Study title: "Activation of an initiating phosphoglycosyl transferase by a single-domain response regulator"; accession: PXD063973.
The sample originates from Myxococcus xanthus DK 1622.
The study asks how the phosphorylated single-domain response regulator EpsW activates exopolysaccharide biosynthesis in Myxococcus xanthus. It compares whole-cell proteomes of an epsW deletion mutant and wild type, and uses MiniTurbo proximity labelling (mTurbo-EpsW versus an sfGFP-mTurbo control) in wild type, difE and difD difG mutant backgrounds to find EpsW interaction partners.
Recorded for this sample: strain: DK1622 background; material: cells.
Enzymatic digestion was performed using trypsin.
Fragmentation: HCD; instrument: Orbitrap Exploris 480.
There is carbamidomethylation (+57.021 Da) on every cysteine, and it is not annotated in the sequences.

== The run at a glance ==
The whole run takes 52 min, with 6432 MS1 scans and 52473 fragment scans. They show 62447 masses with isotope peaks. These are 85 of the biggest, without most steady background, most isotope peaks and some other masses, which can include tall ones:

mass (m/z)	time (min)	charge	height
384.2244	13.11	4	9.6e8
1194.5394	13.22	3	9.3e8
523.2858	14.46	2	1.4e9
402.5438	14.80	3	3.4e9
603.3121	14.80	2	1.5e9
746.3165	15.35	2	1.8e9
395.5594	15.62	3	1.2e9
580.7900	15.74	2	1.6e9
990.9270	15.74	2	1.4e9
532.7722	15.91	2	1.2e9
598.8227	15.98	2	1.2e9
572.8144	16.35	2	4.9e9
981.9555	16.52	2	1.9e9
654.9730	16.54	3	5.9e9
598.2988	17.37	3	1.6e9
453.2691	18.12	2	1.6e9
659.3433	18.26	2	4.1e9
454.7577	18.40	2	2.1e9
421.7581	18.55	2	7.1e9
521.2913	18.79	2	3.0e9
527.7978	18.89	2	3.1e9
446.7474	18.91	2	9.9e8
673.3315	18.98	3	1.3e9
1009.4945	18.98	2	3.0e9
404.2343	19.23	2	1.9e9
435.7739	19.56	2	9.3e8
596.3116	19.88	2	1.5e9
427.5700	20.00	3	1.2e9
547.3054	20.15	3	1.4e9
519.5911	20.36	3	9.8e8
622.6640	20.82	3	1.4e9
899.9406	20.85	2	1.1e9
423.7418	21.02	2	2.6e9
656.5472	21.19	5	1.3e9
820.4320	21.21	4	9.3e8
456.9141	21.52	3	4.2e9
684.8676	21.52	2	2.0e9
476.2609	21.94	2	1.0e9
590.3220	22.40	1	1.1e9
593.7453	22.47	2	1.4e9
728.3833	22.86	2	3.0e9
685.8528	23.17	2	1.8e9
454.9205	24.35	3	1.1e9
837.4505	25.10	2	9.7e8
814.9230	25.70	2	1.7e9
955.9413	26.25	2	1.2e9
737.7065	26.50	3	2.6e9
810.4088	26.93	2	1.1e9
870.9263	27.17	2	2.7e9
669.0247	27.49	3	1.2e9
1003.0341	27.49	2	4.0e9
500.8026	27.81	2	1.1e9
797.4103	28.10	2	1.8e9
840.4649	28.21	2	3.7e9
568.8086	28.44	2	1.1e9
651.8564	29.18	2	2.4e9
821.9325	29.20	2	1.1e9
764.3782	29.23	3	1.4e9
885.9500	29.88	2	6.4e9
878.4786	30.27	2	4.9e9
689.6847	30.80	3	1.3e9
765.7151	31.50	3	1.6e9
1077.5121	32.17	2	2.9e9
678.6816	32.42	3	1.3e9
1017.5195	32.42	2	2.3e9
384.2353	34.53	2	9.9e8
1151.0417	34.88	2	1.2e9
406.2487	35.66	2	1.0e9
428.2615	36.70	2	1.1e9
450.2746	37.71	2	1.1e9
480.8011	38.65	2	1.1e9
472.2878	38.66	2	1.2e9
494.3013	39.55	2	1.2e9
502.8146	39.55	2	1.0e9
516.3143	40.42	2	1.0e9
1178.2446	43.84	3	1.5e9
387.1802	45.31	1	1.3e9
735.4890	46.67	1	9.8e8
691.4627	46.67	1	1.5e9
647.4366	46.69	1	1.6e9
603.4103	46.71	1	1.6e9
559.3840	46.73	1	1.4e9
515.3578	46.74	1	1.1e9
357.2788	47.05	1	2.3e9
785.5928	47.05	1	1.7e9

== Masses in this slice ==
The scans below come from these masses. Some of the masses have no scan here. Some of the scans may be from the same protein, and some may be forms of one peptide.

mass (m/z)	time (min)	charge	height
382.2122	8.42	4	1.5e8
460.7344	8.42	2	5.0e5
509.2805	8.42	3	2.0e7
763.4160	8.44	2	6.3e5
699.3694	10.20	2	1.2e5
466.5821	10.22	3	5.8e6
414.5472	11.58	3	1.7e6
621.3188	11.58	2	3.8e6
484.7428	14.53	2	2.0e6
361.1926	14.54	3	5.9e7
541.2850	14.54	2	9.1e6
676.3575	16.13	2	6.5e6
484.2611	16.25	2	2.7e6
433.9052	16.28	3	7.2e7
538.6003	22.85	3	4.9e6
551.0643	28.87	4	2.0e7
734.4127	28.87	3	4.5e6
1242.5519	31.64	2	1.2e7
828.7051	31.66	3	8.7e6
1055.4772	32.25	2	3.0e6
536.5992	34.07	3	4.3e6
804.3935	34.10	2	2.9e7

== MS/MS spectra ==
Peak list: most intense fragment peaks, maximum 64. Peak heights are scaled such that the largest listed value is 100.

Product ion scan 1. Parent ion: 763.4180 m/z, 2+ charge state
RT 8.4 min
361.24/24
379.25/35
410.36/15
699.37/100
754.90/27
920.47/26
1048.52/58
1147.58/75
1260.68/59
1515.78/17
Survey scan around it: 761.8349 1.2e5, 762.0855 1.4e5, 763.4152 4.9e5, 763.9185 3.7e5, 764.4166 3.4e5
Proposed peptide: KHIVQGCEASLKR
Assignment confidence: 0.90
Alternatives: none in contention
Fragment matches: 361.24 b3-H2O, 379.25 b3, 699.37 y12(2+), 754.90 precursor-NH3(2+), 920.47 y8, 1048.52 y9, 1147.58 y10, 1260.68 y11

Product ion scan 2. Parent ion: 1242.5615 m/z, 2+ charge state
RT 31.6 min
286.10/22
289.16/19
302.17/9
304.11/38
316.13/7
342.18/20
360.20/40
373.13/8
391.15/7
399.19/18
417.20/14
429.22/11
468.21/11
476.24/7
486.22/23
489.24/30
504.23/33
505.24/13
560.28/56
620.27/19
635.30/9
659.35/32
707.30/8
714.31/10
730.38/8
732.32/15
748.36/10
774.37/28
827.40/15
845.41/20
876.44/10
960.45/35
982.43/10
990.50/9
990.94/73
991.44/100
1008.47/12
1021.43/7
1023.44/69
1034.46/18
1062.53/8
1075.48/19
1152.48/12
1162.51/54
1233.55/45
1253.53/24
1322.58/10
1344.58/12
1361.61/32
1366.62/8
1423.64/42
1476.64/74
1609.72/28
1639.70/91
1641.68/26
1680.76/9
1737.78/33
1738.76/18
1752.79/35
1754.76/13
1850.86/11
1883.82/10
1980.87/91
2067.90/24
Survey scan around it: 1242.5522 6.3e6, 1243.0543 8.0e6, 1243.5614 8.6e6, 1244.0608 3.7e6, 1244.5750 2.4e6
Proposed peptide: SDTLSPMLYDQASDWDVAEANR
Assignment confidence: 0.90
Alternatives: none in contention
Fragment matches: 286.10 b3-H2O, 289.16 y2, 302.17 internal-TLS, 304.11 b3, 316.13 internal-SPM, 342.18 internal-PML, 360.20 y3, 399.19 b4-H2O, 417.20 b4, 429.22 internal-LSPM, 476.24 a5, 486.22 b5-H2O, 489.24 y4, 504.23 b5, 560.28 y5, 620.27 internal-PMLYD, 659.35 y6, 714.31 b7-H2O, 732.32 b7, 774.37 y7, 827.40 b8-H2O, 845.41 b8, 960.45 y8, 982.43 y17-NH3(2+), 990.94 y17(2+), 991.44 y17(2+)+i, 1008.47 b9, 1034.46 y18(2+), 1075.48 y9, 1162.51 y10, 1233.55 y11, 1344.58 y12-NH3, 1361.61 y12, 1476.64 y13, 1639.70 y14, 1752.79 y15, 1883.82 y16, 1980.87 y17, 2067.90 y18
Likely interfering peptide: LATGEYLGAWGLTEPGSGSDASSMK (2+), giving 635.30 b6, 876.44 b9, 1023.44 y11, 1062.53 b10, 1152.48 y12, 1253.53 y13, 1366.62 y14, 1423.64 y15, 1609.72 y16, 1680.76 y17, 1737.78 y18, 1850.86 y19

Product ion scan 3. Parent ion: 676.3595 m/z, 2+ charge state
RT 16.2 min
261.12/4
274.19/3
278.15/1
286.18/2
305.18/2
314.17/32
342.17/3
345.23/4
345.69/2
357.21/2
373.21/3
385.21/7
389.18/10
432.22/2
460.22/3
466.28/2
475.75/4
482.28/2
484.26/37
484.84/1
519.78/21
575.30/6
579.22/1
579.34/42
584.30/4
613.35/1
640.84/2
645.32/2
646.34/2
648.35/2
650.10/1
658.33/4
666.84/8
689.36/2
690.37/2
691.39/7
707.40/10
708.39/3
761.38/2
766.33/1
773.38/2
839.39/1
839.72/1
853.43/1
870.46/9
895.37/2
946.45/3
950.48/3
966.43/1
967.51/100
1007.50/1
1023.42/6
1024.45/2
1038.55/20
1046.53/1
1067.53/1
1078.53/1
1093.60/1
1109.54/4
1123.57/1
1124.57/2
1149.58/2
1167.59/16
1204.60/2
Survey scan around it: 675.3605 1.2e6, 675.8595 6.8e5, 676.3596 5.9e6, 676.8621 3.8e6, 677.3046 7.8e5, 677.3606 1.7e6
Proposed peptide: ALEAPYQPHAVR
Assignment confidence: 0.99
Alternatives: none in contention
Fragment matches: 261.12 internal-PY, 274.19 y2, 286.18 a3, 314.17 b3, 345.23 y3, 357.21 a4, 385.21 b4, 389.18 internal-PYQ, 460.22 internal-APYQ, 475.75 y8-NH3(2+), 484.26 y8(2+), 519.78 y9(2+), 575.30 y10-H2O(2+), 579.34 y5, 584.30 y10(2+), 640.84 y11(2+), 645.32 b6, 690.37 y6-NH3, 707.40 y6, 773.38 b7, 853.43 y7-NH3, 870.46 y7, 950.48 y8-NH3, 967.51 y8, 1007.50 b9, 1038.55 y9, 1078.53 b10, 1149.58 y10-H2O, 1167.59 y10

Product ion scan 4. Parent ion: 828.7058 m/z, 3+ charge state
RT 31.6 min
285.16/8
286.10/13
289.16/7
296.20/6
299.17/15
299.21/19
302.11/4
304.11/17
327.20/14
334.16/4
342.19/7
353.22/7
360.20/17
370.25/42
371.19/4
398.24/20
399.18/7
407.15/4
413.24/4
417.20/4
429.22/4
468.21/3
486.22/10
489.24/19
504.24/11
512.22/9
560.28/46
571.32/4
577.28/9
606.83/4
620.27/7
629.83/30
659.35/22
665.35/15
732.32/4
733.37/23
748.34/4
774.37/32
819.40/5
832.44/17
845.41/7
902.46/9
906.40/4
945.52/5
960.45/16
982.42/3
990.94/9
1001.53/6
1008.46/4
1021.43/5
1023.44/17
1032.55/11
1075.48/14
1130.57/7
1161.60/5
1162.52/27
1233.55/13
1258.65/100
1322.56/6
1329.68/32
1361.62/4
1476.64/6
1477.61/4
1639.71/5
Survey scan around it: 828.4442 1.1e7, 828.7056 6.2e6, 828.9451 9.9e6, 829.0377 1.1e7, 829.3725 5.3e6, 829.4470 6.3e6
Same neutral mass as scan 2, in a different charge state and at about the same time. Recurring here: that scan's y8, y9, y10, y11, y12, y13, y14 and y17(2+).
Proposed peptide: SDTLSPMLYDQASDWDVAEANR
Assignment confidence: 0.99
Alternatives: none in contention
Fragment matches: 286.10 b3-H2O, 289.16 y2, 304.11 b3, 342.19 y3-H2O, 360.20 y3, 371.19 internal-VAEA, 399.18 b4-H2O, 407.15 internal-YDQ, 417.20 b4, 429.22 internal-LSPM, 486.22 b5-H2O, 489.24 y4, 504.24 b5, 560.28 y5, 620.27 internal-PMLYD, 659.35 y6, 732.32 b7, 748.34 internal-PMLYDQ, 774.37 y7, 845.41 b8, 960.45 y8, 982.42 y17-NH3(2+), 990.94 y17(2+), 1008.46 b9, 1075.48 y9, 1162.52 y10, 1233.55 y11, 1361.62 y12, 1476.64 y13, 1639.71 y14
Likely interfering peptide: GLGVAPESLVGVCLER (2+), giving 327.20 b4, 398.24 b5, 577.28 y4, 733.37 y6, 832.44 y7, 945.52 y8, 1032.55 y9, 1161.60 y10, 1258.65 y11, 1329.68 y12

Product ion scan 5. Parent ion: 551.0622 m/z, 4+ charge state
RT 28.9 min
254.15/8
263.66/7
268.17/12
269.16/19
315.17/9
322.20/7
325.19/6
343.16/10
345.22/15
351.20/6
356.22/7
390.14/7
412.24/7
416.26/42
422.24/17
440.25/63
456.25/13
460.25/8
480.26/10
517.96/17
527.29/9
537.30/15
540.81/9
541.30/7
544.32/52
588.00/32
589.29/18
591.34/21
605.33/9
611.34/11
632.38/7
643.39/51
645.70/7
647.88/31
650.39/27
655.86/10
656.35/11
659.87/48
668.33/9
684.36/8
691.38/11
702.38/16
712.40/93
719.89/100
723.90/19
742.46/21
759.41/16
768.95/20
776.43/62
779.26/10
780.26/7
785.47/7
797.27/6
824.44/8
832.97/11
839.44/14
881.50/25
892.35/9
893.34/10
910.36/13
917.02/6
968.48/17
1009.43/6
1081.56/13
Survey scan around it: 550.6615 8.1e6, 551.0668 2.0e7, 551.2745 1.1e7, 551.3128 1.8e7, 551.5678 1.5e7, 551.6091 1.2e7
Proposed peptide: PAVTAPIIGATKLEHLEDAVR
Assignment confidence: 0.99
Alternatives: none in contention
Fragment matches: 268.17 b3, 345.22 y3, 351.20 b4-H2O, 422.24 b5-H2O, 440.25 b5, 460.25 y4, 480.26 y13(3+), 517.96 y14(3+), 537.30 b6, 588.00 y16(3+), 589.29 y5, 605.33 y10(2+), 632.38 b7-H2O, 650.39 b7, 655.86 y11(2+), 684.36 y6-H2O, 691.38 y12(2+), 702.38 y6, 719.89 y13(2+), 776.43 y14(2+), 832.97 y15(2+), 839.44 y7, 881.50 y16(2+), 917.02 y17(2+), 968.48 y8, 1081.56 y9

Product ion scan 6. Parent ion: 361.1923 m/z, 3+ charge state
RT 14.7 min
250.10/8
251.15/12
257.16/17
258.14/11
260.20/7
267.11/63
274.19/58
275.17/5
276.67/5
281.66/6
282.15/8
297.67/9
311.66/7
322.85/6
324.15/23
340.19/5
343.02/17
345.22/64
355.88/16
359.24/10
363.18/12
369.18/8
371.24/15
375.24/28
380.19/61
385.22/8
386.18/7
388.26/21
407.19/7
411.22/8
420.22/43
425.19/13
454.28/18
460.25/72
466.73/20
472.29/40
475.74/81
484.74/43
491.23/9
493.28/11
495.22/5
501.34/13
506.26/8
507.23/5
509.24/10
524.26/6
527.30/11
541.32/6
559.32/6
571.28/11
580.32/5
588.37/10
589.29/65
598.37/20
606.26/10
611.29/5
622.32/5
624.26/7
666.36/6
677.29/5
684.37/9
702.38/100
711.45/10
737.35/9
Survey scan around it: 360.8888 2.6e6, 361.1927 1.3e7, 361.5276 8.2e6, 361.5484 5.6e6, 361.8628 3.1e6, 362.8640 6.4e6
Compared with scan 5, this peptide measures about 1119.66 Da lighter. The peaks in common include that scan's y3, y4, y5 and y6.
Proposed peptide: LEHLEDAVR
Assignment confidence: 0.99
Alternatives: none in contention
Fragment matches: 251.15 internal-HL, 257.16 y2-NH3, 267.11 internal-EH, 274.19 y2, 311.66 b5(2+), 345.22 y3, 369.18 b6(2+), 380.19 b3, 411.22 y7-H2O(2+), 420.22 y7(2+), 460.25 y4, 475.74 y8-H2O(2+), 484.74 y8(2+), 493.28 b4, 495.22 internal-HLED, 571.28 y5-H2O, 589.29 y5, 622.32 b5, 684.37 y6-H2O, 702.38 y6, 737.35 b6
Likely interfering peptide: KHNLSLLQK (3+), giving 275.17 y2, 388.26 y3, 501.34 y4, 580.32 b5, 588.37 y5

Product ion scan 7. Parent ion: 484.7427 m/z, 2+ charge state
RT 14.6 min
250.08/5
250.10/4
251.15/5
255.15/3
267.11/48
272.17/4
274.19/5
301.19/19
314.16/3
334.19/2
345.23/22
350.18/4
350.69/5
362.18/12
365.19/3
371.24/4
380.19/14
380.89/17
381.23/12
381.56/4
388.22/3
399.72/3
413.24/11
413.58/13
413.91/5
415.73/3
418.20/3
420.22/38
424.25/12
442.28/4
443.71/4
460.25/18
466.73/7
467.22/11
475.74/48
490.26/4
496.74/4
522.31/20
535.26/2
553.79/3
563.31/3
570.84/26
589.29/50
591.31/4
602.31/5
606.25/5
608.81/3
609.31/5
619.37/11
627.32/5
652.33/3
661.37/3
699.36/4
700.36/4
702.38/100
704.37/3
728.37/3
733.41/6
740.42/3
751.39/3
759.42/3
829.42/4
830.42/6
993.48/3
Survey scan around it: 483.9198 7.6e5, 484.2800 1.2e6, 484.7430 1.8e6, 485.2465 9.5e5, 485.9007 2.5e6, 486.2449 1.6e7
Compared with scan 6, the neutral mass is about 113.08 Da lighter. The two peak together, so the shorter may have broken off the longer in the ion source. The peaks in common include scan 6's y2, y3, y4, y5, y6 and y7(2+). Shifted by that mass: that scan's b3 to 267.11 (b2 here), b4 to 380.19 (b3 here).
Proposed peptide: EHLEDAVR
Assignment confidence: 0.99
Alternatives: none in contention
Fragment matches: 251.15 internal-HL, 267.11 b2, 274.19 y2, 345.23 y3, 362.18 b3-H2O, 380.19 b3, 420.22 y7(2+), 460.25 y4, 475.74 precursor-H2O(2+), 589.29 y5, 606.25 b5-H2O, 702.38 y6

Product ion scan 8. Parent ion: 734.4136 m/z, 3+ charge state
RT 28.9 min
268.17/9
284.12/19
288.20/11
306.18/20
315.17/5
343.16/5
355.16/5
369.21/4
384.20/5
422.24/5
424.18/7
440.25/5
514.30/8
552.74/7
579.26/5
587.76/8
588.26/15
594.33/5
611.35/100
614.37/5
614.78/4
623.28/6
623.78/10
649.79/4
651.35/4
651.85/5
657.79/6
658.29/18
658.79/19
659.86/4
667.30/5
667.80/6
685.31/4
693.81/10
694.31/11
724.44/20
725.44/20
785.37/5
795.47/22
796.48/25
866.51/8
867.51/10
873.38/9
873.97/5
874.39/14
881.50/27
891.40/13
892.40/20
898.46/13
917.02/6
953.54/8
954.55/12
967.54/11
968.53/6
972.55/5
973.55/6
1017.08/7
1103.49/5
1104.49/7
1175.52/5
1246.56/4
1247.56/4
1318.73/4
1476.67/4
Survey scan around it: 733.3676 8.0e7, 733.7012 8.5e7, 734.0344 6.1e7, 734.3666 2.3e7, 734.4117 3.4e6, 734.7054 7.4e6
The same neutral mass as scan 5, in a different charge state and at about the same time. The peaks in common include that scan's b3, b5, y16(2+) and y17(2+).
Proposed peptide: PAVTAPIIGATKLEHLEDAVR
Assignment confidence: 0.60
Alternatives: none in contention
Fragment matches: 268.17 b3, 369.21 b4, 422.24 b5-H2O, 440.25 b5, 881.50 y16(2+), 917.02 y17(2+), 967.54 y18(2+), 1017.08 y19(2+)

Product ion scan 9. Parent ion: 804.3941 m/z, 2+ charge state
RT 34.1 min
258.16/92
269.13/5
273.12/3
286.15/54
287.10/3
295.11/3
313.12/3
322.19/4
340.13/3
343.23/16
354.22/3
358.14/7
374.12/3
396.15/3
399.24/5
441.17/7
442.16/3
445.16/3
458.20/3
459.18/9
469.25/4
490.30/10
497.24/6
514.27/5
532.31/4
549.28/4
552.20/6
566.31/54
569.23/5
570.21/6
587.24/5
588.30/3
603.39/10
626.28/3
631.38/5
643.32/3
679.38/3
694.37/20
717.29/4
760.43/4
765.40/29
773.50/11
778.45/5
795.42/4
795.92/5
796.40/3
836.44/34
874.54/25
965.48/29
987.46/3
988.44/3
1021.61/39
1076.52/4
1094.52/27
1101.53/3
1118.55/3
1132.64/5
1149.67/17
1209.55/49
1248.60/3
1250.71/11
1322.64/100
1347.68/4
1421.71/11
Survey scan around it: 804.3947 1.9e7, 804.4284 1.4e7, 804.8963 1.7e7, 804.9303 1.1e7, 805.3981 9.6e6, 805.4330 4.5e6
Proposed peptide: WVLDEEAAQPFFR
Assignment confidence: 0.99
Alternatives: none in contention
Fragment matches: 258.16 a2, 286.15 b2, 322.19 y2, 374.12 internal-DEE, 399.24 b3, 445.16 internal-DEEA, 469.25 y3, 514.27 b4, 549.28 y4-NH3, 566.31 y4, 694.37 y5, 765.40 y6, 836.44 y7, 965.48 y8, 1076.52 y9-H2O, 1094.52 y9, 1209.55 y10, 1322.64 y11, 1421.71 y12

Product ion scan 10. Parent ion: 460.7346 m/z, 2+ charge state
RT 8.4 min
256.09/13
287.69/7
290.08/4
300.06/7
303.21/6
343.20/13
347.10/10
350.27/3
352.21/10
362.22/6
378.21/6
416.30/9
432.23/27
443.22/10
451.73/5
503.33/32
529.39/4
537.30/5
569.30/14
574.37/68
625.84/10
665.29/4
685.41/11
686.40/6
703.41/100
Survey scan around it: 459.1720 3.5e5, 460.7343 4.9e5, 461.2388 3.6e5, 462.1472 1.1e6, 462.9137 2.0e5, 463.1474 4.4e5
Proposed peptide: GCEASLKR
Assignment confidence: 0.99
Alternatives: none in contention
Fragment matches: 287.69 y5(2+), 290.08 internal-CE, 303.21 y2, 343.20 y6-H2O(2+), 347.10 b3, 352.21 y6(2+), 416.30 y3, 432.23 y7(2+), 451.73 precursor-H2O(2+), 503.33 y4, 574.37 y5, 685.41 y6-H2O, 703.41 y6

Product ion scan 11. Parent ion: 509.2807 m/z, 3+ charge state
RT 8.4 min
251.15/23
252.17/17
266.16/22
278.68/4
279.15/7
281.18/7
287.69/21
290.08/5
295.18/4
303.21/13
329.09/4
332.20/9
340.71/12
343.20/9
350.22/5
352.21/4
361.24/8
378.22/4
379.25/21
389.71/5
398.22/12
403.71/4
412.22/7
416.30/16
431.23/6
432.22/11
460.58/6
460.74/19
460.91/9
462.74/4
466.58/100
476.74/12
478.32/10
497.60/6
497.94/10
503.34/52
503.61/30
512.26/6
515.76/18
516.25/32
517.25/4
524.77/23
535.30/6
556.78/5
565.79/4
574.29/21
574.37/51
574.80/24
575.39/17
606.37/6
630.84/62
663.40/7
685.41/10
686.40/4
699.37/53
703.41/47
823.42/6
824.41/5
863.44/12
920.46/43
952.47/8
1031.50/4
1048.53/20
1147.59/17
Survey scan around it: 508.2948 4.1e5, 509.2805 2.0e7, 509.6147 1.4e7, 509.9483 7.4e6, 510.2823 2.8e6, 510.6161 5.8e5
The same neutral mass as scan 1, at another charge and at about the same time. The peaks in common include that scan's b3, y8, y9, y10 and y12(2+).
Proposed peptide: KHIVQGCEASLKR
Assignment confidence: 0.99
Alternatives: none in contention
Fragment matches: 251.15 internal-HI, 252.17 y4(2+), 266.16 b2, 278.68 y5-H2O(2+), 287.69 y5(2+), 290.08 internal-CE, 295.18 b5-NH3(2+), 303.21 y2, 332.20 b6(2+), 343.20 y6-H2O(2+), 350.22 internal-HIV, 352.21 y6(2+), 361.24 b3-H2O, 379.25 b3, 403.71 b7-NH3(2+), 412.22 b7(2+), 416.30 y3, 432.22 y7(2+), 460.74 y8(2+), 466.58 y12(3+), 476.74 b8(2+), 478.32 b4, 503.61 precursor-NH3(3+), 512.26 b9(2+), 515.76 y9-H2O(2+), 516.25 y9-NH3(2+), 524.77 y9(2+), 565.79 y10-NH3(2+), 574.37 y5, 606.37 b5, 630.84 y11(2+), 663.40 b6, 685.41 y6-H2O, 699.37 y12(2+), 703.41 y6, 823.42 b7, 863.44 y7, 920.46 y8, 952.47 b8, 1031.50 y9-NH3, 1048.53 y9, 1147.59 y10

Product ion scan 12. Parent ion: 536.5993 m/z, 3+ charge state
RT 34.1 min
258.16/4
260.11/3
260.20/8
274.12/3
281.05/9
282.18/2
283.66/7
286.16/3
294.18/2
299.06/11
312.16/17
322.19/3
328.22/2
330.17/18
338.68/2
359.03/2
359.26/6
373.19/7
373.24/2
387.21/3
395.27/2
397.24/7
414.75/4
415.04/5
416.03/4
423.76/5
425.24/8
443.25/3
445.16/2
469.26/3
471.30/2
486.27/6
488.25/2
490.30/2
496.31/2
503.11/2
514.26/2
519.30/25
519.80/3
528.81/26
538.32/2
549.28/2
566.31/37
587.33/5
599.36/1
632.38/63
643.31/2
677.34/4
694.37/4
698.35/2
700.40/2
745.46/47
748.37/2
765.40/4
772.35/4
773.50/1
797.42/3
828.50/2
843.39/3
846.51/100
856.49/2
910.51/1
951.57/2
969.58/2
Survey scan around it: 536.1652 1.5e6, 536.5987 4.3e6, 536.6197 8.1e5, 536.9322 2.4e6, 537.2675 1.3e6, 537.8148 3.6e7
The same neutral mass as scan 9, in a different charge state and at about the same time. The peaks in common include scan 9's b2, b4, y2, y3, y4, y5 and y6.
Proposed peptide: WVLDEEAAQPFFR
Assignment confidence: 0.99
Alternatives: none in contention
Fragment matches: 258.16 a2, 283.66 y4(2+), 286.16 b2, 322.19 y2, 469.26 y3, 486.27 a4, 514.26 b4, 549.28 y4-NH3, 566.31 y4, 643.31 b5, 677.34 y5-NH3, 694.37 y5, 748.37 y6-NH3, 765.40 y6, 772.35 b6, 843.39 b7

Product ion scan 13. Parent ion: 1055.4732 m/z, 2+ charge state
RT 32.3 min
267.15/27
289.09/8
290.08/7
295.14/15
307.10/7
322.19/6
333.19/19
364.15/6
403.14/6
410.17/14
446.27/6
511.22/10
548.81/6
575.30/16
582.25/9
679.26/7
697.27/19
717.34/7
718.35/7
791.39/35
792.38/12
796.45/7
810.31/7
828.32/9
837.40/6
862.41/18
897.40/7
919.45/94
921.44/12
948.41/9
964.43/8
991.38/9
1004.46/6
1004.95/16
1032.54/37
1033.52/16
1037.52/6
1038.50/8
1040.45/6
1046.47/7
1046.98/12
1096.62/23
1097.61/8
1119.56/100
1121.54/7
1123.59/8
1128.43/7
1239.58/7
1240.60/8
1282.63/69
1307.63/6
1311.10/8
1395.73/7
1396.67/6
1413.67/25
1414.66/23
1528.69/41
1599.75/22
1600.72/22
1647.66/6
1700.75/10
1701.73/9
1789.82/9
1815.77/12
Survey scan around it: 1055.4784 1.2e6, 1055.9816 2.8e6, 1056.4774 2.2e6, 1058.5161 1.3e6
Proposed peptide: FFDTADMYSLGASEEITGR
Assignment confidence: 0.99
Alternatives: none in contention
Fragment matches: 267.15 a2, 295.14 b2, 333.19 y3, 364.15 internal-FDT, 403.14 internal-DTAD, 410.17 b3, 446.27 y4, 511.22 b4, 575.30 y5, 582.25 b5, 679.26 b6-H2O, 697.27 b6, 791.39 y7, 810.31 b7-H2O, 828.32 b7, 862.41 y8, 919.45 y9, 991.38 b8, 1032.54 y10, 1046.47 precursor-H2O(2+), 1046.98 precursor-NH3(2+), 1119.56 y11, 1282.63 y12, 1413.67 y13, 1528.69 y14, 1599.75 y15, 1700.75 y16, 1815.77 y17

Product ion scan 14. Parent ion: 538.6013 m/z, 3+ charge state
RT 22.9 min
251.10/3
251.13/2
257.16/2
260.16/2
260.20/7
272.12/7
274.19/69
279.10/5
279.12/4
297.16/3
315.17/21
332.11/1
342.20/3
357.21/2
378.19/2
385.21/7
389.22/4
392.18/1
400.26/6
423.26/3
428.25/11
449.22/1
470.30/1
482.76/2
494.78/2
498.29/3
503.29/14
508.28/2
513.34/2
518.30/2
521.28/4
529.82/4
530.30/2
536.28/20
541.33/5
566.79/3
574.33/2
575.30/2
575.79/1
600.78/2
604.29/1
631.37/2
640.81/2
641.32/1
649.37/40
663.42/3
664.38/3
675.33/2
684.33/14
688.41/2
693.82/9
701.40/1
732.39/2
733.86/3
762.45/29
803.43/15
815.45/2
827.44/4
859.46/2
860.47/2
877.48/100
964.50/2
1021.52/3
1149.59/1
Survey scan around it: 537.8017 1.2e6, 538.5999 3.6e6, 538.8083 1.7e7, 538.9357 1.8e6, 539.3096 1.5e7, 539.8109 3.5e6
Proposed peptide: FVSMQGHYNLVYR
Assignment confidence: 0.90
Alternatives: none in contention
Fragment matches: 482.76 y7(2+), 566.79 y9-NH3(2+), 575.30 y9(2+), 640.81 y10(2+), 664.38 y5, 675.33 y11-H2O(2+), 684.33 y11(2+), 733.86 y12(2+), 827.44 y6, 964.50 y7, 1021.52 y8, 1149.59 y9
Likely interfering peptide: AKDILFDVR (2+), giving 274.19 y2, 315.17 b3, 389.22 y3, 428.25 b4, 536.28 y4, 541.33 b5, 649.37 y5, 762.45 y6, 803.43 b7, 877.48 y7

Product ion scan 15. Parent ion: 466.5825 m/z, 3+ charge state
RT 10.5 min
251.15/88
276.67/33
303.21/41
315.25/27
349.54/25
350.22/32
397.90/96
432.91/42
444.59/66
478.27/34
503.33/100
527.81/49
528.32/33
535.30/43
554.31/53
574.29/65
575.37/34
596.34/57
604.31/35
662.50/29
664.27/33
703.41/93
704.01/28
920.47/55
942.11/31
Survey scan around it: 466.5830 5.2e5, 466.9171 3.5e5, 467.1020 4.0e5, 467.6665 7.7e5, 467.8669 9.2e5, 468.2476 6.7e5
Relative to scan 11, this peptide measures about 128.09 Da lighter. Recurring here: that scan's y2, y6 and y8. Moved by the same mass: that scan's b3 to 251.15 (b2 here), b4 to 350.22 (b3 here), b5 to 478.27 (b4 here), b6 to 535.30 (b5 here).
Proposed peptide: HIVQGCEASLKR
Assignment confidence: 0.99
Alternatives: none in contention
Fragment matches: 251.15 b2, 303.21 y2, 350.22 b3, 478.27 b4, 503.33 y4, 535.30 b5, 574.29 y10(2+), 703.41 y6, 920.47 y8

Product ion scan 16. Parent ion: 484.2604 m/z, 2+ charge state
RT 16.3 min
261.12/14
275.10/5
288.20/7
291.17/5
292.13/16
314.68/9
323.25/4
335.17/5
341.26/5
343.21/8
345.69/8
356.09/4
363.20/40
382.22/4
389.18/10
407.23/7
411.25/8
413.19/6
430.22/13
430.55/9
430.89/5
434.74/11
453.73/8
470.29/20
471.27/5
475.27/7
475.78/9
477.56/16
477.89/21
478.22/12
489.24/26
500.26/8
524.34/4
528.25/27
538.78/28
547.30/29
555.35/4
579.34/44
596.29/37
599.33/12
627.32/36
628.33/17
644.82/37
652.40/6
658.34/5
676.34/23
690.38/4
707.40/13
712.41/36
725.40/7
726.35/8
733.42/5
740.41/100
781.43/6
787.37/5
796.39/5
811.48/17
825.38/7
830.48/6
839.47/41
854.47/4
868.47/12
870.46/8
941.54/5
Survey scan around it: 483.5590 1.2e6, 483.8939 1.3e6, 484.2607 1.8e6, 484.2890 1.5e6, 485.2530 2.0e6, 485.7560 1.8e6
Proposed peptide: PYQPHAVR
Assignment confidence: 0.45
Alternatives: none in contention
Fragment matches: 261.12 b2, 345.69 y6-NH3(2+), 389.18 b3, 579.34 y5, 707.40 y6, 870.46 y7

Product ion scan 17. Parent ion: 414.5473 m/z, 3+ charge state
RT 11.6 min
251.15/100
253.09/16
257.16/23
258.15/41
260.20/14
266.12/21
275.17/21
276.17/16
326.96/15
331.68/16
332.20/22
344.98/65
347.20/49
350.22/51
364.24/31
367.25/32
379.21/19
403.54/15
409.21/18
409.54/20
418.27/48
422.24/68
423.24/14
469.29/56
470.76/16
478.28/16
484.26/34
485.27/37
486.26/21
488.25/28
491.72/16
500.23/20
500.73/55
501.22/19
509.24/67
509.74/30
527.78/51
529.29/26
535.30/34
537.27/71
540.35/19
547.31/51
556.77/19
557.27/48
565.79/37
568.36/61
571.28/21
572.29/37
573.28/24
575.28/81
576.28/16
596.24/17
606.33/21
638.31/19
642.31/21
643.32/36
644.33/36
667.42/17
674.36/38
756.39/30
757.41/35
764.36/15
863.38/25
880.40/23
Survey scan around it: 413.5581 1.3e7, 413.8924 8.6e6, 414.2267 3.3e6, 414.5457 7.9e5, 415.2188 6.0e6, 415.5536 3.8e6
Against scan 15, the neutral mass is about 156.11 Da lighter. Recurring here: scan 15's b2, b3, b4 and b5. Shifted by that mass: that scan's y6 to 547.31 (y5 here), y8 to 764.36 (y7 here).
Proposed peptide: HIVQGCEASLK
Assignment confidence: 0.99
Alternatives: none in contention
Fragment matches: 251.15 b2, 260.20 y2, 332.20 b3-H2O, 350.22 b3, 418.27 y4, 478.28 b4, 491.72 b9(2+), 529.29 y5-H2O, 535.30 b5, 547.31 y5, 764.36 y7
Likely interfering peptide: RLQAVVSGQGAR (3+), giving 469.29 b4, 568.36 b5, 667.42 b6, 674.36 y7

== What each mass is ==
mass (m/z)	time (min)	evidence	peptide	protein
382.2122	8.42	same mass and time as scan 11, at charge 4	KHIVQGCEASLKR	Oxidoreductase, aldo/keto reductase family (Q1D590)
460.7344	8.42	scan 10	GCEASLKR	Oxidoreductase, aldo/keto reductase family (Q1D590)
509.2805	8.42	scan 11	KHIVQGCEASLKR	Oxidoreductase, aldo/keto reductase family (Q1D590)
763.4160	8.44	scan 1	KHIVQGCEASLKR	Oxidoreductase, aldo/keto reductase family (Q1D590)
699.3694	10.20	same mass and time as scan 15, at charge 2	HIVQGCEASLKR	Oxidoreductase, aldo/keto reductase family (Q1D590)
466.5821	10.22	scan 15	HIVQGCEASLKR	Oxidoreductase, aldo/keto reductase family (Q1D590)
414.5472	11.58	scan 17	HIVQGCEASLK	Oxidoreductase, aldo/keto reductase family (Q1D590)
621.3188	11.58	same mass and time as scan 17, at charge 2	HIVQGCEASLK	Oxidoreductase, aldo/keto reductase family (Q1D590)
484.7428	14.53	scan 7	EHLEDAVR	Oxidoreductase, aldo/keto reductase family (Q1D590)
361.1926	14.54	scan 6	LEHLEDAVR	Oxidoreductase, aldo/keto reductase family (Q1D590)
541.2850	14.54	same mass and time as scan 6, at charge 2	LEHLEDAVR	Oxidoreductase, aldo/keto reductase family (Q1D590)
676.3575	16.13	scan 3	ALEAPYQPHAVR	Oxidoreductase, aldo/keto reductase family (Q1D590)
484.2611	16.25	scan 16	PYQPHAVR (only a guess)	Oxidoreductase, aldo/keto reductase family (Q1D590), if the peptide is right
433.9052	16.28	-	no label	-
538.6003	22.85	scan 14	FVSMQGHYNLVYR	Oxidoreductase, aldo/keto reductase family (Q1D590)
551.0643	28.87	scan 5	PAVTAPIIGATKLEHLEDAVR	Oxidoreductase, aldo/keto reductase family (Q1D590)
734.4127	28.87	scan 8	PAVTAPIIGATKLEHLEDAVR (uncertain)	Oxidoreductase, aldo/keto reductase family (Q1D590), if the peptide is right
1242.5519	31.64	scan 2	SDTLSPMLYDQASDWDVAEANR	Oxidoreductase, aldo/keto reductase family (Q1D590)
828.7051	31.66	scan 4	SDTLSPMLYDQASDWDVAEANR	Oxidoreductase, aldo/keto reductase family (Q1D590)
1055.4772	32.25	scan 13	FFDTADMYSLGASEEITGR	Oxidoreductase, aldo/keto reductase family (Q1D590)
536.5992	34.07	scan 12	WVLDEEAAQPFFR	Oxidoreductase, aldo/keto reductase family (Q1D590)
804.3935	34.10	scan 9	WVLDEEAAQPFFR	Oxidoreductase, aldo/keto reductase family (Q1D590)

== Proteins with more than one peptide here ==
- Scans 1, 2, 3, 4, 5, 6, 7, 9, 10, 11, 12, 13, 14, 15 and 17: 12 peptides of Oxidoreductase, aldo/keto reductase family (MXAN_4003, Q1D590). These scans cover residues 31-43, 52-70, 103-115, 179-191, 237-258, 280-300 and 313-324 of its 326 residues. Scans 8 and 16 may belong here too.